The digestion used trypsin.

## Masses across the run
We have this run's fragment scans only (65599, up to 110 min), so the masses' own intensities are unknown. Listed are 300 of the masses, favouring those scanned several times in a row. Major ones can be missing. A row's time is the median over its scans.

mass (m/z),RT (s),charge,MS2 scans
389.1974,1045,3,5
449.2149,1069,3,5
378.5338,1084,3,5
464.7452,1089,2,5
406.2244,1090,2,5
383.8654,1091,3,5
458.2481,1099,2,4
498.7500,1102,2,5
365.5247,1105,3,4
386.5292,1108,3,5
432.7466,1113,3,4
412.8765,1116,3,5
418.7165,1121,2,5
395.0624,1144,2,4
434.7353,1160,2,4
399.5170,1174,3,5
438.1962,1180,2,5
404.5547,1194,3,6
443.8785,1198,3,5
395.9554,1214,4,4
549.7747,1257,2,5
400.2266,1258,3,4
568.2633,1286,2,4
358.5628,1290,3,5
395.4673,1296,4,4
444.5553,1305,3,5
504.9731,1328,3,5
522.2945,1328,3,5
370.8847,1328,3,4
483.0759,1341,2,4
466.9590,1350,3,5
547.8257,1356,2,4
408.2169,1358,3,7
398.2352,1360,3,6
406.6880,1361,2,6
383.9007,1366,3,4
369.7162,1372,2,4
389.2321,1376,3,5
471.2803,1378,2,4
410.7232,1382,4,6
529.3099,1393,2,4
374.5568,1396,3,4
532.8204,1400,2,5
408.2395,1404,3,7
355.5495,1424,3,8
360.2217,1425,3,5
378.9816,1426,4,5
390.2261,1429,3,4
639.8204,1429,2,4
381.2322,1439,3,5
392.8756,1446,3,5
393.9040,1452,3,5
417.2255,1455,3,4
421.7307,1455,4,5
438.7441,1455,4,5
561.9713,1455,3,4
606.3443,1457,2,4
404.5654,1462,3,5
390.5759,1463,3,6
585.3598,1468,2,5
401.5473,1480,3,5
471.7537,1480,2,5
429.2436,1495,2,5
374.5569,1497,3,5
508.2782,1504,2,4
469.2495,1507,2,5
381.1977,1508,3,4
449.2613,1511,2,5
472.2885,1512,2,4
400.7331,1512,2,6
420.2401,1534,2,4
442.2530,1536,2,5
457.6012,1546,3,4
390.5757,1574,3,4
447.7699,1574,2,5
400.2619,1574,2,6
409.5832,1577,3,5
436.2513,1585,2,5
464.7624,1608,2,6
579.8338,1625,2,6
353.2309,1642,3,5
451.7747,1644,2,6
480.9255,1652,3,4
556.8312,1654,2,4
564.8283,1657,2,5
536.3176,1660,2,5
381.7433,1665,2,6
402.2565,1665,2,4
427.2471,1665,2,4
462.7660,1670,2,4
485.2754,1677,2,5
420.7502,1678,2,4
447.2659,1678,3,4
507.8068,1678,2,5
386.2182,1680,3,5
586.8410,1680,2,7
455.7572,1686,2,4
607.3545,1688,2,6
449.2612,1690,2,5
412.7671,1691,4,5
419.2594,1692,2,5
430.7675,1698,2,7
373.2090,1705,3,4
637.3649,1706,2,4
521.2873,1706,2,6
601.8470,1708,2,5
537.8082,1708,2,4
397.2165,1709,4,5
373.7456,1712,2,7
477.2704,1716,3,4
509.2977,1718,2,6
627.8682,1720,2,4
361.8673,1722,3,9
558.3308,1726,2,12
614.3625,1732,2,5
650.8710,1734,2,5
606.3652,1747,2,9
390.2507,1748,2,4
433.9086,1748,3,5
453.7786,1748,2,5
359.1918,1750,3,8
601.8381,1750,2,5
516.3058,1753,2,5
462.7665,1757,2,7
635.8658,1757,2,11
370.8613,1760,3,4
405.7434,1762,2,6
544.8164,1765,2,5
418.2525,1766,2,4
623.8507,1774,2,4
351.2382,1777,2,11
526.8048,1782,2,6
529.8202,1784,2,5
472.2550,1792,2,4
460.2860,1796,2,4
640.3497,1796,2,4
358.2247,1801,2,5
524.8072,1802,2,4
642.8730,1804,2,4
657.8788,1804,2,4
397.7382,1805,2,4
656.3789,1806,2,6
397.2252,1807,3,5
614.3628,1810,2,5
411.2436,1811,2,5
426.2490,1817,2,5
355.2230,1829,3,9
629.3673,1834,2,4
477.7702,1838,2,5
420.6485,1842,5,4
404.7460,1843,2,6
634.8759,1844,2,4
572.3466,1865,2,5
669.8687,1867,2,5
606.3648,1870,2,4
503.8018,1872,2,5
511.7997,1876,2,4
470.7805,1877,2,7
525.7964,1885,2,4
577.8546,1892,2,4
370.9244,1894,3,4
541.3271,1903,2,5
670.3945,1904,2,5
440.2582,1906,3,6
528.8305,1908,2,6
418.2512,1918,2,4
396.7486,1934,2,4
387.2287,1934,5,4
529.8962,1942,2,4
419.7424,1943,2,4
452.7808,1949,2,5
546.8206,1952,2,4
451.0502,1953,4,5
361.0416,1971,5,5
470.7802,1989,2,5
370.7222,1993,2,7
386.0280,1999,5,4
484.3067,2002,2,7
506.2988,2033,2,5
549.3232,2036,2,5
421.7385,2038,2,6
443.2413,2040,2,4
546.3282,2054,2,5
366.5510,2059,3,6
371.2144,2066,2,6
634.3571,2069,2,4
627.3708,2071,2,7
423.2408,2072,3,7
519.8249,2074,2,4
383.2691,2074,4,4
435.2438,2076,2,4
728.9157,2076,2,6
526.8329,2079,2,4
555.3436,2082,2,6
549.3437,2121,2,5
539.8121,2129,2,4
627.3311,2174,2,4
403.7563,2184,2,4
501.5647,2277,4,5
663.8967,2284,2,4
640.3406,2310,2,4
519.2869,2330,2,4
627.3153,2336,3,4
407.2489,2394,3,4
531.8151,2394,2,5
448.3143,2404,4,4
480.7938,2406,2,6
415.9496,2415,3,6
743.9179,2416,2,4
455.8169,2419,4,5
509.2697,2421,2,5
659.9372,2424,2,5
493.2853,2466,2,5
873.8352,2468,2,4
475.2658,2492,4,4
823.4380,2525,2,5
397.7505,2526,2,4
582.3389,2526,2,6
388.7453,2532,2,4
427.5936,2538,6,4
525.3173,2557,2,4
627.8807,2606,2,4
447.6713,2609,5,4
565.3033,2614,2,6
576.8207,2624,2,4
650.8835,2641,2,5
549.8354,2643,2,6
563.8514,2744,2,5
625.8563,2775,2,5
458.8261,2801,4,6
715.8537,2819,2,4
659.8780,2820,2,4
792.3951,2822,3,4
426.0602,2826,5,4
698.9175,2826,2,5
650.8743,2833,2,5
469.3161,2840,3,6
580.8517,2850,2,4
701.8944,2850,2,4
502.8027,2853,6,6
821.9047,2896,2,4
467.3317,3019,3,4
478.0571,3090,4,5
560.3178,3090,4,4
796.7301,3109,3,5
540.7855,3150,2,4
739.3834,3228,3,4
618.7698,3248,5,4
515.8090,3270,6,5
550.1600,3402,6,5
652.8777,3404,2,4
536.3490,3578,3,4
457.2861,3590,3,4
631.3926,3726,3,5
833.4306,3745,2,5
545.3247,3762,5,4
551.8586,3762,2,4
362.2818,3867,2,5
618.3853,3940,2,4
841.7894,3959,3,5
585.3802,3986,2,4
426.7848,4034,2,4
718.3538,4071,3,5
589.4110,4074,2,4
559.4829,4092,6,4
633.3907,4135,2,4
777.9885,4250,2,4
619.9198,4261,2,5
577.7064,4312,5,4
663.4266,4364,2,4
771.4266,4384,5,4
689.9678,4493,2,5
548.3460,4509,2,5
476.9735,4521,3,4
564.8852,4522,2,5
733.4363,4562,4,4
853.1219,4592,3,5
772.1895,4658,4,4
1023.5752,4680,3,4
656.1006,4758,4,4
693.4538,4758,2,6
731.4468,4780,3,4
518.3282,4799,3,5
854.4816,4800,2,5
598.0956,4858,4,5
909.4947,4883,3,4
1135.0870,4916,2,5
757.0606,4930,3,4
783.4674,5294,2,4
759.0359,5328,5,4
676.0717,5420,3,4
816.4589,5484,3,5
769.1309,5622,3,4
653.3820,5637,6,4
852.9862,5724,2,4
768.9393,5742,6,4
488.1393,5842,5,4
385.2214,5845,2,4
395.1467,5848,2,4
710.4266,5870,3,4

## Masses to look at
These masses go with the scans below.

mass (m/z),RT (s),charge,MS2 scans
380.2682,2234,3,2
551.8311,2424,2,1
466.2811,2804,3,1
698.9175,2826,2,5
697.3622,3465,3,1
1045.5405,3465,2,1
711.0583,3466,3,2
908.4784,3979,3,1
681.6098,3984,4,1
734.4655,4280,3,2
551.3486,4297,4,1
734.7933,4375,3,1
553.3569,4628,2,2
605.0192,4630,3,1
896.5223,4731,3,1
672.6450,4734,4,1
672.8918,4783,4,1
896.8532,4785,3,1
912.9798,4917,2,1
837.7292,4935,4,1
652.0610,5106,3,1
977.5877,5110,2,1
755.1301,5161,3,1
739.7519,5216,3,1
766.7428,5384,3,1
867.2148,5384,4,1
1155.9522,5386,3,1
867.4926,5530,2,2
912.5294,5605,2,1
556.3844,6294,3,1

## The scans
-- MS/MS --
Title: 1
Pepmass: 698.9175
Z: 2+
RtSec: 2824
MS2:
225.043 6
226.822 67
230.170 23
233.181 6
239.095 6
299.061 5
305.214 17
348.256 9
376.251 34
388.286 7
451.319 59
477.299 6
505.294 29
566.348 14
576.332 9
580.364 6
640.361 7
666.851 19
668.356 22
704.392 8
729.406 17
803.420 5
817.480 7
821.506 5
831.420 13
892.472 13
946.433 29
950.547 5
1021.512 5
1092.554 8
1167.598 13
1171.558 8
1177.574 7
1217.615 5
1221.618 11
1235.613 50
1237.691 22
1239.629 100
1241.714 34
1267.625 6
Leading candidate: [+304.2071]-AAEQLEK[+304.2071] 99%
Fragment matches:
y1+ 451.319
y2+ 580.364
y4+ 821.506
y5+ 950.547
b1+ 376.251
b3+ 576.332
b4+ 704.392
b5+ 817.480
a1+ 348.256
intact tag 305.214

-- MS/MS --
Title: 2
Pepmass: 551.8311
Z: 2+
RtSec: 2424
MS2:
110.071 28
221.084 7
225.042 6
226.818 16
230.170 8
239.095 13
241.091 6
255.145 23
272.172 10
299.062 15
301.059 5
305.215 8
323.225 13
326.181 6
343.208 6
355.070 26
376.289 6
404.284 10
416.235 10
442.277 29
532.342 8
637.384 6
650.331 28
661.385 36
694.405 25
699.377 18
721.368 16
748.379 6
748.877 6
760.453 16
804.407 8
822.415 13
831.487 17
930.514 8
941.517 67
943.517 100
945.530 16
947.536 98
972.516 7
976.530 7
Leading candidate: [+304.2071]-VGAEVAPR 99%
Fragment matches:
y2+ 272.172
y3+ 343.208
y4+ 442.277
y7+ 699.377
b1+ 404.284
b3+ 532.342
b4+ 661.385
b5+ 760.453
b6+ 831.487
y2-NH3+ 255.145
y3-NH3+ 326.181
a1+ 376.289
intact tag 305.215

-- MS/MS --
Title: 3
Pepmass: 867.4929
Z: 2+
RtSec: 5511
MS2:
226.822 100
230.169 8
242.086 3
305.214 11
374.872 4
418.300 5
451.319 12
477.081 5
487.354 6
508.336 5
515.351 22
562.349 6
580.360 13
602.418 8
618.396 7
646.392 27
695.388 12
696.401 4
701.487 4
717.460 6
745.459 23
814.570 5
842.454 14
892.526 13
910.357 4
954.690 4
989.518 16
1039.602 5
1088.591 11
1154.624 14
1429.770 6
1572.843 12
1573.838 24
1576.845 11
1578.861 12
Leading candidate: [+304.2071]-PLMVFFDEK[+304.2071] 99%
Fragment matches:
y1+ 451.319
y2+ 580.360
y3+ 695.388
y4+ 842.454
y5+ 989.518
y6+ 1088.591
b2+ 515.351
b3+ 646.392
b4+ 745.459
b5+ 892.526
b6+ 1039.602
b7+ 1154.624
y2-H2O+ 562.349
a2+ 487.354
a3+ 618.396
a4+ 717.460
intact tag 305.214

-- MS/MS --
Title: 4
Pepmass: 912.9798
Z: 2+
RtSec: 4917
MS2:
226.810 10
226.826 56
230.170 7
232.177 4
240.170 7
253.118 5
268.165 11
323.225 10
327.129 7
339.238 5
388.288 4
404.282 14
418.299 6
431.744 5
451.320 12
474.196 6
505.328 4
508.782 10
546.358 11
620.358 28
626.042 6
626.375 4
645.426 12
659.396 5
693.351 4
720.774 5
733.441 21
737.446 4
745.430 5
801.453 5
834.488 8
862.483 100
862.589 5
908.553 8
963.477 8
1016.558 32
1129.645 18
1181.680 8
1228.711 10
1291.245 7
Leading candidate: [+304.2071]-VTDIEPGLVGGTEFS 99%
Fragment matches:
y2+ 253.118
y10+ 963.477
b1+ 404.282
b2+ 505.328
b3+ 620.358
b4+ 733.441
b5+ 862.483
b7+ 1016.558
b8+ 1129.645
b9+ 1228.711
a5+ 834.488
PGL internal 268.165

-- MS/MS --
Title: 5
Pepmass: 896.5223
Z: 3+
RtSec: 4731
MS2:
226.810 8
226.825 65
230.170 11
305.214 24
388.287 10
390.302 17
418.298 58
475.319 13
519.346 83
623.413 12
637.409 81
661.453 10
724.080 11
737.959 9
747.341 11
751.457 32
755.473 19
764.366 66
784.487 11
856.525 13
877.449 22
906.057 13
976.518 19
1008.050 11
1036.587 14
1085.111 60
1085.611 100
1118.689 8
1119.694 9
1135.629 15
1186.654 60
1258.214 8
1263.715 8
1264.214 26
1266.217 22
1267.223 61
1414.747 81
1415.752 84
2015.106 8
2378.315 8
Leading candidate: [+304.2071]-LTPPAGK[+304.2071]PMPIVIPSYNGAR 90%
Fragment matches:
y7+ 764.366
y8+ 877.449
y9+ 976.518
y11+ 1186.654
y13+ 1414.747
y17++ 1036.587
y18++ 1085.111
y19++ 1135.629
b1+ 418.298
b2+ 519.346
b5+ 784.487
b7++ 637.409
b9++ 751.457
b11++ 856.525
b12++ 906.057
y7-NH3+ 747.341
a1+ 390.302
PPAGK[+304.2071] internal 755.473
intact tag 305.214
y18++ isotope 1085.611
y13+ isotope 1415.752

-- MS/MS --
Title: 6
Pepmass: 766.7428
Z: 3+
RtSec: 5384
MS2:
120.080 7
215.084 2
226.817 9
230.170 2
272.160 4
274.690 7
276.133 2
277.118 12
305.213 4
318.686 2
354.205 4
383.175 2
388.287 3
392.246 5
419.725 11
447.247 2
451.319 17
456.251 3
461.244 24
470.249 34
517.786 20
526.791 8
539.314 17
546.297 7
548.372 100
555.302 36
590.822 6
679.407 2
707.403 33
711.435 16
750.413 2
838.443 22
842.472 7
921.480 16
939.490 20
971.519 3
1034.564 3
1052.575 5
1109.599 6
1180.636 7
Leading candidate: [+304.2071]-SFPAMTLGAFEMYPK[+304.2071] 99%
Fragment matches:
y1+ 451.319
y2+ 548.372
y2++ 274.690
y3+ 711.435
y4+ 842.472
y5+ 971.519
b1+ 392.246
b2+ 539.314
b4+ 707.403
b5+ 838.443
b6+ 939.490
b7+ 1052.575
b8+ 1109.599
b9+ 1180.636
b6-H2O+ 921.480
b7-H2O+ 1034.564
a4+ 679.407
TLG internal 272.160
GAF internal 276.133
FE internal 277.118
immonium F 120.080
intact tag 305.213

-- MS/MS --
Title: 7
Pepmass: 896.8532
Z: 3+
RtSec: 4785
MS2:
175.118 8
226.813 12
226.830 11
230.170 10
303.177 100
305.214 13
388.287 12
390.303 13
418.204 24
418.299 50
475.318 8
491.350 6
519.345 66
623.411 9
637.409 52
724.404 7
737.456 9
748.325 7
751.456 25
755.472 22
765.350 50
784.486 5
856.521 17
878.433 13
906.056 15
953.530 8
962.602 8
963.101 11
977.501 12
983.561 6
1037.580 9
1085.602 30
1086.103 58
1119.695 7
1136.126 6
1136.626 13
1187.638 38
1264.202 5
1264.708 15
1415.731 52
Relative to scan 5, the neutral mass is about 0.99 Da heavier. Shared peaks include scan 5's b1+, b2+, b5+, b7++, b9++, b11++ and b12++. Shifted by that mass: that scan's y7+ to 765.350, y8+ to 878.433, y9+ to 977.501, y11+ to 1187.638, y13+ to 1415.731.
Leading candidate: [+304.2071]-LTPPAGK[+304.2071]PMPIVIPSYN[+0.9840]GAR 99%
Fragment matches:
y1+ 175.118
y3+ 303.177
y4+ 418.204
y7+ 765.350
y8+ 878.433
y9+ 977.501
y11+ 1187.638
y13+ 1415.731
y18++ 1085.602
y19++ 1136.126
b1+ 418.299
b2+ 519.345
b5+ 784.486
b7++ 637.409
b9++ 751.456
b11++ 856.521
b12++ 906.056
b13++ 962.602
y7-NH3+ 748.325
a1+ 390.303
a2+ 491.350
PPAGK[+304.2071] internal 755.472
intact tag 305.214
b13++ isotope 963.101
y18++ isotope 1086.103
y19++ isotope 1136.626

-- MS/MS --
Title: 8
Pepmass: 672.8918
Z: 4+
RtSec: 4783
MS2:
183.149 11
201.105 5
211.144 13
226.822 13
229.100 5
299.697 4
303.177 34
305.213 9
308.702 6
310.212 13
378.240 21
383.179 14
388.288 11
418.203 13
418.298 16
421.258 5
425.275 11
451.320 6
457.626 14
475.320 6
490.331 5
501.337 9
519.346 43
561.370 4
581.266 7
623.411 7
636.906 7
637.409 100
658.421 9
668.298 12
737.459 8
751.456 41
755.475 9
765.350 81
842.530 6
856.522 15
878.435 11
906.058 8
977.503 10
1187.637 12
Same neutral mass as scan 7, at another charge and at about the same time. Shared peaks include scan 7's b11++, b12++, y3+, y4+, y7+, y8+, y9+ and y11+.
Leading candidate: [+304.2071]-LTPPAGK[+304.2071]PMPIVIPSYN[+0.9840]GAR 99%
Fragment matches:
y3+ 303.177
y4+ 418.203
y5+ 581.266
y6+ 668.298
y7+ 765.350
y7++ 383.179
y8+ 878.435
y9+ 977.503
y11+ 1187.637
b1+ 418.298
b2+ 519.346
b7++ 637.409
b9++ 751.456
b11++ 856.522
b12++ 906.058
b2-H2O+ 501.337
PI-CO internal 183.149
PM-CO internal 201.105
PI internal 211.144
PM internal 229.100
PIV internal 310.212
GK[+304.2071] internal 490.331
AGK[+304.2071] internal 561.370
PAGK[+304.2071] internal 658.421
PPAGK[+304.2071] internal 755.475
intact tag 305.213

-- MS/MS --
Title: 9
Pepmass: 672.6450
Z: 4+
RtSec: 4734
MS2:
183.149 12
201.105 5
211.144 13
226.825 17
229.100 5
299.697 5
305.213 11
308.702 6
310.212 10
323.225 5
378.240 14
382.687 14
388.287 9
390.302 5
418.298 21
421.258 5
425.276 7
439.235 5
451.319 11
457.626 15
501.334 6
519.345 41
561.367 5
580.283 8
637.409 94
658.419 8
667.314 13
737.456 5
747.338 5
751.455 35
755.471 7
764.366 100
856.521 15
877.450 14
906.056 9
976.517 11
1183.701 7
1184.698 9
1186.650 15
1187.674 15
The same neutral mass as scan 5, in a different charge state and at about the same time. The peaks in common include that scan's b7++, b9++, b11++, b12++, y7+, y8+, y9+ and y11+.
Leading candidate: [+304.2071]-LTPPAGK[+304.2071]PMPIVIPSYNGAR 90%
Fragment matches:
y5+ 580.283
y6+ 667.314
y7+ 764.366
y7++ 382.687
y8+ 877.450
y9+ 976.517
y11+ 1186.650
b1+ 418.298
b2+ 519.345
b7++ 637.409
b9++ 751.455
b11++ 856.521
b12++ 906.056
y7-NH3+ 747.338
b2-H2O+ 501.334
a1+ 390.302
PI-CO internal 183.149
PM-CO internal 201.105
PI internal 211.144
PM internal 229.100
PIV internal 310.212
PMPI internal 439.235
AGK[+304.2071] internal 561.367
PAGK[+304.2071] internal 658.419
PPAGK[+304.2071] internal 755.471
intact tag 305.213

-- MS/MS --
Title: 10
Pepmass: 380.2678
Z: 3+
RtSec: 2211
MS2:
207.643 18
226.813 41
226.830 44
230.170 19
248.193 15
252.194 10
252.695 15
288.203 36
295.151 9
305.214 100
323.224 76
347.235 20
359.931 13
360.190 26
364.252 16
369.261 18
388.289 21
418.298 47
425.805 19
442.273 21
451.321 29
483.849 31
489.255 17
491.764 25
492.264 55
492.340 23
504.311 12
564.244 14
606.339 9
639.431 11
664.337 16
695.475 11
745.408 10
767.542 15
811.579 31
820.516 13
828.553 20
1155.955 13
Leading candidate: no peptide assigned

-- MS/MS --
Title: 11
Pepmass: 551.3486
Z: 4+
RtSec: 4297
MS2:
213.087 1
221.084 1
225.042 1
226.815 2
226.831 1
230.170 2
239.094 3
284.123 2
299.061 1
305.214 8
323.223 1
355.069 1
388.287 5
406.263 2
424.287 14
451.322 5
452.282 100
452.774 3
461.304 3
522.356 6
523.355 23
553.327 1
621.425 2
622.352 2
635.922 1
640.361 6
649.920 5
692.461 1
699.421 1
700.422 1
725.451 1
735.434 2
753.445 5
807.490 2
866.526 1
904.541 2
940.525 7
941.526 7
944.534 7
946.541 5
Leading candidate: [+304.2071]-TFSIIK[+304.2071]PN[+0.9840]AVAK[+304.2071] 98%
Fragment matches:
y1+ 451.322
y2+ 522.356
y3+ 621.425
y4+ 692.461
y5+ 807.490
y6+ 904.541
y6++ 452.774
b1+ 406.263
b2+ 553.327
b3+ 640.361
b4+ 753.445
b5+ 866.526
b6++ 649.920
b3-H2O+ 622.352
b4-H2O+ 735.434
a4+ 725.451
intact tag 305.214

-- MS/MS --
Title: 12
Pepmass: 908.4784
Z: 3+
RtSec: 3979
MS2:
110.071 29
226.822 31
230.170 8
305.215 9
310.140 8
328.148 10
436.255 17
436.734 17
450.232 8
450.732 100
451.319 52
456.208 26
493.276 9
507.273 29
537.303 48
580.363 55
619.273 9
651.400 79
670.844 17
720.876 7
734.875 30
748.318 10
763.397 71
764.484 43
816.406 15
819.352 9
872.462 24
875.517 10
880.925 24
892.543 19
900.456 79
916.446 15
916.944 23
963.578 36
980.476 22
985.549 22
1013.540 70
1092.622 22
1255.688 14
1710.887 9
Leading candidate: [+304.2071]-MTPEHLPTEQYEAQLAEK[+304.2071] 99%
Fragment matches:
y1+ 451.319
y2+ 580.363
y3+ 651.400
y4+ 764.484
y5+ 892.543
y6+ 963.578
y7+ 1092.622
y8+ 1255.688
y12+ 1710.887
b1+ 436.255
b2+ 537.303
b4+ 763.397
b5+ 900.456
b5++ 450.732
b6+ 1013.540
b6++ 507.273
b9++ 670.844
b10++ 734.875
b11++ 816.406
b12++ 880.925
b13++ 916.446
b14++ 980.476
y5-NH3+ 875.517
a5+ 872.462
a6+ 985.549
TPE-H2O internal 310.140
TPE internal 328.148
PTEQ internal 456.208
PTEQY internal 619.273
PTEQYE internal 748.318
immonium H 110.071
intact tag 305.215
b13++ isotope 916.944

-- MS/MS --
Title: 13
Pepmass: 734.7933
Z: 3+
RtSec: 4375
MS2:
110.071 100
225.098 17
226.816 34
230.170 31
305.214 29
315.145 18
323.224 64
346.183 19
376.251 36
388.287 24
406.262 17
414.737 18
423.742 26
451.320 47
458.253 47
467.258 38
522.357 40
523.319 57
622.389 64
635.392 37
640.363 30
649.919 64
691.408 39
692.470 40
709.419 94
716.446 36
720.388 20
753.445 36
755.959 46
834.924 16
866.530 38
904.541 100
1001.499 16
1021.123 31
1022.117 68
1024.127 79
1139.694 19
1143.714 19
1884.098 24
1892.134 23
The same neutral mass as scan 11, at another charge. The peaks in common include scan 11's b1+, b3+, b4+, b5+, b6++, y1+, y2+ and y6+.
Leading candidate: [+304.2071]-TFSIIK[+304.2071]PN[+0.9840]AVAK[+304.2071] 98%
Fragment matches:
y1+ 451.320
y2+ 522.357
y6+ 904.541
b1+ 406.262
b3+ 640.363
b4+ 753.445
b5+ 866.530
b6++ 649.919
b8++ 755.959
intact tag 305.214

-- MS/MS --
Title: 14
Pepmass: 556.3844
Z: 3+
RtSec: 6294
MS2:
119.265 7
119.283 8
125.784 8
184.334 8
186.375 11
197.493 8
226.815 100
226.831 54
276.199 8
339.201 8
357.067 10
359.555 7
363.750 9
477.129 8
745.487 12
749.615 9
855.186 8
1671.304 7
Leading candidate: no peptide assigned

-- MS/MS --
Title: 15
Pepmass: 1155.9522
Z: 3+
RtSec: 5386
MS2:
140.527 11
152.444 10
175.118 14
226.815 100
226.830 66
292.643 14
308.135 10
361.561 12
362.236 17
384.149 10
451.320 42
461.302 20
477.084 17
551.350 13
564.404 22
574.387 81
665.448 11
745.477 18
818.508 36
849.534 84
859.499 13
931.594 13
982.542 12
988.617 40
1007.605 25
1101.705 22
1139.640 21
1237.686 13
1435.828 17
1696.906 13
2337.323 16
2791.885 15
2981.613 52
Leading candidate: [+304.2071]-GVLPFLGLGGGYTGYETNGATEGTPSTIK[+304.2071] 99%
Fragment matches:
y1+ 451.320
y2+ 564.404
y3+ 665.448
y5+ 849.534
y7+ 1007.605
y9+ 1237.686
b1+ 362.236
b2+ 461.302
b3+ 574.387
b5+ 818.508
b6+ 931.594
b7+ 988.617
b8+ 1101.705
b12+ 1435.828

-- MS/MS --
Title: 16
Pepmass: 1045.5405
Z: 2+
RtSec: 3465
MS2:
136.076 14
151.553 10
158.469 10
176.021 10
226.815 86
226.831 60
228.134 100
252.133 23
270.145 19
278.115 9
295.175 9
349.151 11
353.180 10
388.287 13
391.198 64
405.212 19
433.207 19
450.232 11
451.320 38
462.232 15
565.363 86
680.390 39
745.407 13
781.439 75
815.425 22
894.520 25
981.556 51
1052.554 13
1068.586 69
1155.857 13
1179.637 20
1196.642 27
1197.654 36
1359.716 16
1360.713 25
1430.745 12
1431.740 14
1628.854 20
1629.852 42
Leading candidate: LNYAPTAYQSSLTDNK[+304.2071] 99%
Fragment matches:
y1+ 451.320
y2+ 565.363
y3+ 680.390
y4+ 781.439
y5+ 894.520
y6+ 981.556
y7+ 1068.586
y8+ 1196.642
y9+ 1359.716
y10+ 1430.745
y12+ 1628.854
b2+ 228.134
b3+ 391.198
b4+ 462.232
APT-H2O internal 252.133
APT internal 270.145
NY internal 278.115
NYA internal 349.151
YAPT internal 433.207
immonium Y 136.076
y8+ isotope 1197.654
y9+ isotope 1360.713
y10+ isotope 1431.740

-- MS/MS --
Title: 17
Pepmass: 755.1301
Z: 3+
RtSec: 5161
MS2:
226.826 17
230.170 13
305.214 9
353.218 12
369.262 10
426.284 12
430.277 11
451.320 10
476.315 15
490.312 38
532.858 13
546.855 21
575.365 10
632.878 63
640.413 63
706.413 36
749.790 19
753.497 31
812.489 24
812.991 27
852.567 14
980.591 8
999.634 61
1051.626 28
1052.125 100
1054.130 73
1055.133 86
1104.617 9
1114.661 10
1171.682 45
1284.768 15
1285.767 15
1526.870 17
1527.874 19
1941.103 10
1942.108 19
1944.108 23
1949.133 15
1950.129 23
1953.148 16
Leading candidate: [+304.2071]-K[+304.2071]NQLGDFVLPIAAIR 99%
Fragment matches:
y4+ 430.277
y6+ 640.413
y7+ 753.497
y8+ 852.567
y9+ 999.634
y10+ 1114.661
y11+ 1171.682
y12+ 1284.768
y14+ 1526.870
b1++ 369.262
b2++ 426.284
b3++ 490.312
b4++ 546.855
b5++ 575.365
b6++ 632.878
b7++ 706.413
b9++ 812.489
PIAA internal 353.218
intact tag 305.214
b9++ isotope 812.991
y12+ isotope 1285.767
y14+ isotope 1527.874

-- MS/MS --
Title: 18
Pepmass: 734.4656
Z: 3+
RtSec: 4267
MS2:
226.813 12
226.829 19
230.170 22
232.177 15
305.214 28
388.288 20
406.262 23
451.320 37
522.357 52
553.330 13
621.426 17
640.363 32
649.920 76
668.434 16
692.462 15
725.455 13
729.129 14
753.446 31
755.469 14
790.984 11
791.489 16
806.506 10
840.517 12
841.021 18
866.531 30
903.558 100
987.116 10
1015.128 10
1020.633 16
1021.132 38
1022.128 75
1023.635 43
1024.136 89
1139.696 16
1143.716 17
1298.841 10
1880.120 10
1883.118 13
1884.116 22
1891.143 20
Relative to scan 13, the neutral mass is about 0.98 Da lighter. Recurring here: that scan's b1+, b3+, b4+, b5+, b6++, y1+ and y2+. Shifted by that mass, divided by the ion's charge: that scan's b8++ to 755.469, y6+ to 903.558.
Leading candidate: [+304.2071]-TFSIIK[+304.2071]PNAVAK[+304.2071] 99%
Fragment matches:
y1+ 451.320
y2+ 522.357
y3+ 621.426
y4+ 692.462
y5+ 806.506
y6+ 903.558
y7++ 668.434
b1+ 406.262
b2+ 553.330
b3+ 640.363
b4+ 753.446
b5+ 866.531
b6+ 1298.841
b6++ 649.920
b8++ 755.469
b9++ 790.984
b10++ 840.517
a4+ 725.455
intact tag 305.214
b9++ isotope 791.489
b10++ isotope 841.021

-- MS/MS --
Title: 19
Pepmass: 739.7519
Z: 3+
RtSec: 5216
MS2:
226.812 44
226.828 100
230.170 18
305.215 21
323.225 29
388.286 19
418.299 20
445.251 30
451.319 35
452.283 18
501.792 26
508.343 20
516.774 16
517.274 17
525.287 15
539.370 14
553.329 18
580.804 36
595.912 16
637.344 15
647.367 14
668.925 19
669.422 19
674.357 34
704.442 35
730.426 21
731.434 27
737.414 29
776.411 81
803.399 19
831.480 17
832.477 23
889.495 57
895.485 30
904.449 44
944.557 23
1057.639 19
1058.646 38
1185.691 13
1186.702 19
Leading candidate: [+304.2071]-FVADASHQLLTPLTIMR 95%
Fragment matches:
y6+ 730.426
y7+ 831.480
y8+ 944.557
y9+ 1057.639
y10+ 1185.691
b1+ 452.283
b4+ 737.414
b6+ 895.485
b7++ 516.774
b8++ 580.804
b9++ 637.344
intact tag 305.215
b7++ isotope 517.274

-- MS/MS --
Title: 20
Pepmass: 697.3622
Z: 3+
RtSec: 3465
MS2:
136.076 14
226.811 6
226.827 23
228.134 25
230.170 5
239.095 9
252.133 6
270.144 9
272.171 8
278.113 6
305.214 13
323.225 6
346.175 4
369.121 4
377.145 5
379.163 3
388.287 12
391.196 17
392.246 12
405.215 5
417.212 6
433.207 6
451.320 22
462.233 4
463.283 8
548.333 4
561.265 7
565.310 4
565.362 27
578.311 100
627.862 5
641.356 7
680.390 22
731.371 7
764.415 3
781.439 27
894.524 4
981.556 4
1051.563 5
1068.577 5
Same neutral mass as scan 16, at another charge and at about the same time. The peaks in common include that scan's b4+, y1+, y2+, y3+, y4+, y5+, y6+ and y7+.
Leading candidate: LNYAPTAYQSSLTDNK[+304.2071] 99%
Fragment matches:
y1+ 451.320
y2+ 565.362
y3+ 680.390
y4+ 781.439
y5+ 894.524
y6+ 981.556
y7+ 1068.577
b2+ 228.134
b3+ 391.196
b4+ 462.233
b7+ 731.371
y2-NH3+ 548.333
y4-NH3+ 764.415
y7-NH3+ 1051.563
APT-H2O internal 252.133
APT internal 270.144
NY internal 278.113
YQS internal 379.163
YAPT internal 433.207
PTAYQ internal 561.265
immonium Y 136.076
intact tag 305.214

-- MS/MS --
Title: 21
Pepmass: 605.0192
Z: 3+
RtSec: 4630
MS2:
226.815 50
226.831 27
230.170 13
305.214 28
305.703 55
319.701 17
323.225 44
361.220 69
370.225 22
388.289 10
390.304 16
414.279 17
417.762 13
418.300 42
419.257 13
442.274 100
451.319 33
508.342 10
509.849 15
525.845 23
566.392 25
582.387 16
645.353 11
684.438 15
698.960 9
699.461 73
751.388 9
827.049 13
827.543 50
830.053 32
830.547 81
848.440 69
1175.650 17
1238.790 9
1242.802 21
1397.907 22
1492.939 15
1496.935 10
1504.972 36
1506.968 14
Leading candidate: [+304.2071]-HPVTLLPYQVWR 90%
Fragment matches:
y5+ 751.388
y6+ 848.440
y9+ 1175.650
b1+ 442.274
b3++ 319.701
b4++ 370.225
b4-H2O++ 361.220
b5-H2O++ 417.762
a1+ 414.279
intact tag 305.214

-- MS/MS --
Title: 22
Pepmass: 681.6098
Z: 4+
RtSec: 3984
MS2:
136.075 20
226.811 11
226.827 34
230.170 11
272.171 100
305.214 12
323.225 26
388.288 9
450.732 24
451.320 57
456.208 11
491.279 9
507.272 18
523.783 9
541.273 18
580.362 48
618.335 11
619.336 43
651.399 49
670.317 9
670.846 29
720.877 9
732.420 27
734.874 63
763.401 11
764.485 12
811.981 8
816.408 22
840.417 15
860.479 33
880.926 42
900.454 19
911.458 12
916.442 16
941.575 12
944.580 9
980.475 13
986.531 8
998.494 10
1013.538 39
Same neutral mass as scan 12, in a different charge state and at about the same time. Recurring here: scan 12's b11++, b12++, b13++, b14++, y1+, y2+, y3+ and y4+.
Leading candidate: [+304.2071]-MTPEHLPTEQYEAQLAEK[+304.2071] 99%
Fragment matches:
y1+ 451.320
y2+ 580.362
y3+ 651.399
y4+ 764.485
b4+ 763.401
b5+ 900.454
b5++ 450.732
b6+ 1013.538
b6++ 507.272
b9++ 670.846
b10++ 734.874
b11++ 816.408
b12++ 880.926
b13++ 916.442
b14++ 980.475
y8-H2O++ 619.336
PTEQ internal 456.208
immonium Y 136.075
intact tag 305.214

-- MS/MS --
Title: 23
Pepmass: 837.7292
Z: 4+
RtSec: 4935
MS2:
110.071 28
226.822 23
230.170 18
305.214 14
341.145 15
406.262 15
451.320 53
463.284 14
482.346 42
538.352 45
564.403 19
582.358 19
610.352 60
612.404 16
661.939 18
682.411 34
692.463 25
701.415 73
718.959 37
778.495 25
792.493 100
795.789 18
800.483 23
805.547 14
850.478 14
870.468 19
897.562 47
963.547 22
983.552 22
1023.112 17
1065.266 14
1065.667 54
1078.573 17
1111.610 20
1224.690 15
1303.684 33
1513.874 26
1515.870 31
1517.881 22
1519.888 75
Leading candidate: [+304.2071]-LLK[+304.2071]PYVGGFPLHNPQDYVYSK[+304.2071] 99%
Fragment matches:
y1+ 451.320
y2+ 538.352
y3+ 701.415
y4+ 800.483
y5+ 963.547
y6+ 1078.573
y8+ 1303.684
b3++ 482.346
b5++ 612.404
b6++ 661.939
b8++ 718.959
b9++ 792.493
b11++ 897.562
b13++ 1023.112
b13+++ 682.411
b16+++ 795.789
PQD internal 341.145
immonium H 110.071
intact tag 305.214
Likely co-fragmented peptide: [+304.2071]-TGFPYIQLK[+304.2071]/2 at m/z 838.01, with b2+ 463.284, y2+ 564.403, b3+ 610.352, y3+ 692.463, y4+ 805.547, b5+ 870.468, b6+ 983.552, y6+ 1065.667, b7+ 1111.610, b8+ 1224.690

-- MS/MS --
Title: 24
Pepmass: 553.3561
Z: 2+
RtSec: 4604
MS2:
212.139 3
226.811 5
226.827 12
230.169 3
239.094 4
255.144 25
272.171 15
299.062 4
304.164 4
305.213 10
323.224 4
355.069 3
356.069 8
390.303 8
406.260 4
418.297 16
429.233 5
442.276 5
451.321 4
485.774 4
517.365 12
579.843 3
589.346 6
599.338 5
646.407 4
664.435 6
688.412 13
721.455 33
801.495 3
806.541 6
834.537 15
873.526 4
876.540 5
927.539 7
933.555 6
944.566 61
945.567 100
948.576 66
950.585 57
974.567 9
Leading candidate: [+304.2071]-IVFGIPR 99%
Fragment matches:
y2+ 272.171
y4+ 442.276
y5+ 589.346
y6+ 688.412
b1+ 418.297
b2+ 517.365
b3+ 664.435
b4+ 721.455
b5+ 834.537
y2-NH3+ 255.144
a1+ 390.303
a5+ 806.541
VFG internal 304.164
intact tag 305.213

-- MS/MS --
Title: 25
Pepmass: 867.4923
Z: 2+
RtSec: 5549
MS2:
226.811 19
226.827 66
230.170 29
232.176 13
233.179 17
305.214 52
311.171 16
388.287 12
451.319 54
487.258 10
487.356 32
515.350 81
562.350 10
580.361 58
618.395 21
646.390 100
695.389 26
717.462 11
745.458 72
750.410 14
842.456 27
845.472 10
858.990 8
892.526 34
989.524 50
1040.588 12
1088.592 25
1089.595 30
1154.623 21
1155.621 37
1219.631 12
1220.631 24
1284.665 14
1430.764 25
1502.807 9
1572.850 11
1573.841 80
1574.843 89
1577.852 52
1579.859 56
Same precursor as scan 3. The peaks in common include scan 3's b5+, b7+, y1+, y2+, y3+, y4+, y5+ and y6+.
Leading candidate: [+304.2071]-PLMVFFDEK[+304.2071] 99%
Fragment matches:
y1+ 451.319
y2+ 580.361
y3+ 695.389
y4+ 842.456
y5+ 989.524
y6+ 1088.592
y7+ 1219.631
b2+ 515.350
b3+ 646.390
b4+ 745.458
b5+ 892.526
b7+ 1154.623
y2-H2O+ 562.350
a2+ 487.356
a3+ 618.395
a4+ 717.462
intact tag 305.214
y6+ isotope 1089.595

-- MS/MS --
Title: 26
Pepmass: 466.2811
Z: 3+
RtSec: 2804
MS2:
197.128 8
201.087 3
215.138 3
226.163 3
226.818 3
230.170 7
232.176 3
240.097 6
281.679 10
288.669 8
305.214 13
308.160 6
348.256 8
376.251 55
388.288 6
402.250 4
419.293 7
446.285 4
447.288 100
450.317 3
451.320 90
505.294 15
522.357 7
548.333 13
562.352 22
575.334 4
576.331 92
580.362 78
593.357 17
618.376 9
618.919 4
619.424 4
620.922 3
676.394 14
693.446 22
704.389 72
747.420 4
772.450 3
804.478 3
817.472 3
Same neutral mass as scan 1, at another charge and at about the same time. The peaks in common include that scan's b1+, b3+, b4+, b5+, y1+ and y2+.
Leading candidate: [+304.2071]-AAEQLEK[+304.2071] 99%
Fragment matches:
y1+ 451.320
y1++ 226.163
y2+ 580.362
y3+ 693.446
b1+ 376.251
b2+ 447.288
b3+ 576.331
b4+ 704.389
b5+ 817.472
y2-H2O+ 562.352
y2-H2O++ 281.679
y4-NH3+ 804.478
y4-H2O++ 402.250
a1+ 348.256
a2+ 419.293
a3+ 548.333
a4+ 676.394
AE internal 201.087
intact tag 305.214

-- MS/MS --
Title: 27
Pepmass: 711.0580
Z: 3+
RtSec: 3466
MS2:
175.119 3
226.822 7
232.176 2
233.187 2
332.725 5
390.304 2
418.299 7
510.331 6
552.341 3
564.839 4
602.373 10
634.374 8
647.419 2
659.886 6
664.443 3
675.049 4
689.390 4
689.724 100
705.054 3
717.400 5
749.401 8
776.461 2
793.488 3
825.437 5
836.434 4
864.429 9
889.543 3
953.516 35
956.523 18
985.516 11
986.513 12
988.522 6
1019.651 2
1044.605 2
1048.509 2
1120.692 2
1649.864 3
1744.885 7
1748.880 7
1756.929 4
Leading candidate: [+304.2071]-LTDDDM[+15.9949]TIIEGK[+304.2071]R 99%
Fragment matches:
y1+ 175.119
y3+ 664.443
y3++ 332.725
y4+ 793.488
y6+ 1019.651
y6++ 510.331
b1+ 418.299
b3+ 634.374
b4+ 749.401
b5+ 864.429
y3-NH3+ 647.419
y4-NH3+ 776.461
y5-NH3+ 889.543
y7-NH3++ 552.341
y12-CH4SO+ 1649.864
b7-CH4SO+ 1048.509
a1+ 390.304
a5+ 836.434
precursor-CH4SO+++ 689.724
precursor-H2O+++ 705.054

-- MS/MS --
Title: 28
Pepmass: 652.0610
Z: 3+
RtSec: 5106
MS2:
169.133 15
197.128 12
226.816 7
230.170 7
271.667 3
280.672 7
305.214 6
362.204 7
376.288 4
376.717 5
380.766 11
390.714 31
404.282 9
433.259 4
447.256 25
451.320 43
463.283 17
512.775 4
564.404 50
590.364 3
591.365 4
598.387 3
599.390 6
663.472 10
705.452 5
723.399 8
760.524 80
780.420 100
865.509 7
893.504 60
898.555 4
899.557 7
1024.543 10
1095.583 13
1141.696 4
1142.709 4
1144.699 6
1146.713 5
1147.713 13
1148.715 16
Leading candidate: [+304.2071]-GTPYGLMAVPVIK[+304.2071] 99%
Fragment matches:
y1+ 451.320
y2+ 564.404
y3+ 663.472
y4+ 760.524
y4++ 380.766
b2+ 463.283
b4+ 723.399
b5+ 780.420
b6+ 893.504
b7+ 1024.543
b8+ 1095.583
a6+ 865.509
VP-CO internal 169.133
VP internal 197.128
intact tag 305.214

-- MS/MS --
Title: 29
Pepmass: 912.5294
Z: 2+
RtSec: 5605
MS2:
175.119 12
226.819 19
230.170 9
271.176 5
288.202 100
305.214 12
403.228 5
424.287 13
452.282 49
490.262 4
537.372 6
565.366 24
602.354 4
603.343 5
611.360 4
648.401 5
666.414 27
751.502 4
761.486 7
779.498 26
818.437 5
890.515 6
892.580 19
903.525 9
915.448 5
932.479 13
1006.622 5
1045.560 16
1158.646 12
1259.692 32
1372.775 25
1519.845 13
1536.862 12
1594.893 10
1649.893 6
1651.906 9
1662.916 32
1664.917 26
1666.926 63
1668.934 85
Leading candidate: [+304.2071]-FITIINNTLSDIR 99%
Fragment matches:
y1+ 175.119
y2+ 288.202
y3+ 403.228
y4+ 490.262
y5+ 603.343
y7+ 818.437
y8+ 932.479
y9+ 1045.560
y10+ 1158.646
y11+ 1259.692
y12+ 1372.775
b1+ 452.282
b2+ 565.366
b3+ 666.414
b4+ 779.498
b5+ 892.580
b6+ 1006.622
b11+ 1536.862
y2-NH3+ 271.176
y8-NH3+ 915.448
b3-H2O+ 648.401
b4-H2O+ 761.486
a1+ 424.287
a2+ 537.372
a4+ 751.502
precursor-H2O++ 903.525
intact tag 305.214

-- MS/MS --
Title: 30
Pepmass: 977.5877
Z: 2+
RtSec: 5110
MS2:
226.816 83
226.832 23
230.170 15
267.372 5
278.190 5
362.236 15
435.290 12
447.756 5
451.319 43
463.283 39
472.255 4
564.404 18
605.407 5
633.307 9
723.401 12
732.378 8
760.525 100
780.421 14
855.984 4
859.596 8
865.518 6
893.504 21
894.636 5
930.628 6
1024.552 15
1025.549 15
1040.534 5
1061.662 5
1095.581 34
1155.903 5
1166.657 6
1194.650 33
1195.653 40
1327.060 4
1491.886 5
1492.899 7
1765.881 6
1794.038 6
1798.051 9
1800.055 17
The same neutral mass as scan 28, in a different charge state and at about the same time. Recurring here: that scan's b4+, b5+, b6+, b7+, b8+, y1+, y2+ and y4+.
Leading candidate: [+304.2071]-GTPYGLMAVPVIK[+304.2071] 99%
Fragment matches:
y1+ 451.319
y2+ 564.404
y4+ 760.525
y5+ 859.596
y6+ 930.628
y7+ 1061.662
y11+ 1491.886
b1+ 362.236
b2+ 463.283
b4+ 723.401
b5+ 780.421
b6+ 893.504
b7+ 1024.552
b8+ 1095.581
b9+ 1194.650
a2+ 435.290
a9+ 1166.657
PYGLMA internal 633.307
b7+ isotope 1025.549
b9+ isotope 1195.653
y11+ isotope 1492.899

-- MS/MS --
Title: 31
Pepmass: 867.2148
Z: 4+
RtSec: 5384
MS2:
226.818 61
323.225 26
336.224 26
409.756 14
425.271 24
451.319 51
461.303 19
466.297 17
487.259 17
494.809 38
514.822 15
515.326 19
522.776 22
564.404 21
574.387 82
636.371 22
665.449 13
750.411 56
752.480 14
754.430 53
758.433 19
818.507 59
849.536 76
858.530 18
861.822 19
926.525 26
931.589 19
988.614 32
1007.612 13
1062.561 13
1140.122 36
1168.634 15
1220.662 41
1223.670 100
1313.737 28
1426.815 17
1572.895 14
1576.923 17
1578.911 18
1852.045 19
Same neutral mass as scan 15, in a different charge state and at about the same time. The peaks in common include scan 15's b5+, b6+, b7+, y1+, y2+, y3+, y5+ and y7+.
Leading candidate: [+304.2071]-GVLPFLGLGGGYTGYETNGATEGTPSTIK[+304.2071] 90%
Fragment matches:
y1+ 451.319
y2+ 564.404
y3+ 665.449
y4+ 752.480
y5+ 849.536
y5++ 425.271
y7+ 1007.612
b2+ 461.303
b3+ 574.387
b5+ 818.507
b6+ 931.589
b7+ 988.614
y9-NH3+ 1220.662

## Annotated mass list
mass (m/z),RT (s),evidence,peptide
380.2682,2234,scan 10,unassigned
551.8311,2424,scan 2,[+304.2071]-VGAEVAPR
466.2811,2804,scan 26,[+304.2071]-AAEQLEK[+304.2071]
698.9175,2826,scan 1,[+304.2071]-AAEQLEK[+304.2071]
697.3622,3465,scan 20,LNYAPTAYQSSLTDNK[+304.2071]
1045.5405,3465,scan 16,LNYAPTAYQSSLTDNK[+304.2071]
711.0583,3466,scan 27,[+304.2071]-LTDDDM[+15.9949]TIIEGK[+304.2071]R
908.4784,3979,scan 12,[+304.2071]-MTPEHLPTEQYEAQLAEK[+304.2071]
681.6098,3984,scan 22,[+304.2071]-MTPEHLPTEQYEAQLAEK[+304.2071]
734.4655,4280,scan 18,[+304.2071]-TFSIIK[+304.2071]PNAVAK[+304.2071]
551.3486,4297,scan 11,[+304.2071]-TFSIIK[+304.2071]PN[+0.9840]AVAK[+304.2071]
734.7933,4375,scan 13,[+304.2071]-TFSIIK[+304.2071]PN[+0.9840]AVAK[+304.2071]
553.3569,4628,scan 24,[+304.2071]-IVFGIPR
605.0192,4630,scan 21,[+304.2071]-HPVTLLPYQVWR
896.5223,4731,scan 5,[+304.2071]-LTPPAGK[+304.2071]PMPIVIPSYNGAR
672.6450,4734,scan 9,[+304.2071]-LTPPAGK[+304.2071]PMPIVIPSYNGAR
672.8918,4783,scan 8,[+304.2071]-LTPPAGK[+304.2071]PMPIVIPSYN[+0.9840]GAR
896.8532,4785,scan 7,[+304.2071]-LTPPAGK[+304.2071]PMPIVIPSYN[+0.9840]GAR
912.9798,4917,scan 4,[+304.2071]-VTDIEPGLVGGTEFS
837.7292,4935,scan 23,[+304.2071]-LLK[+304.2071]PYVGGFPLHNPQDYVYSK[+304.2071]
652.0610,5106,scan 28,[+304.2071]-GTPYGLMAVPVIK[+304.2071]
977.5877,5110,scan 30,[+304.2071]-GTPYGLMAVPVIK[+304.2071]
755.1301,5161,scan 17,[+304.2071]-K[+304.2071]NQLGDFVLPIAAIR
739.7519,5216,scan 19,[+304.2071]-FVADASHQLLTPLTIMR
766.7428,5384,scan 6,[+304.2071]-SFPAMTLGAFEMYPK[+304.2071]
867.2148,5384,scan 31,[+304.2071]-GVLPFLGLGGGYTGYETNGATEGTPSTIK[+304.2071]
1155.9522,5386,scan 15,[+304.2071]-GVLPFLGLGGGYTGYETNGATEGTPSTIK[+304.2071]
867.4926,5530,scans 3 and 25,[+304.2071]-PLMVFFDEK[+304.2071]
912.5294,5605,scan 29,[+304.2071]-FITIINNTLSDIR
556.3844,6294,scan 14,unassigned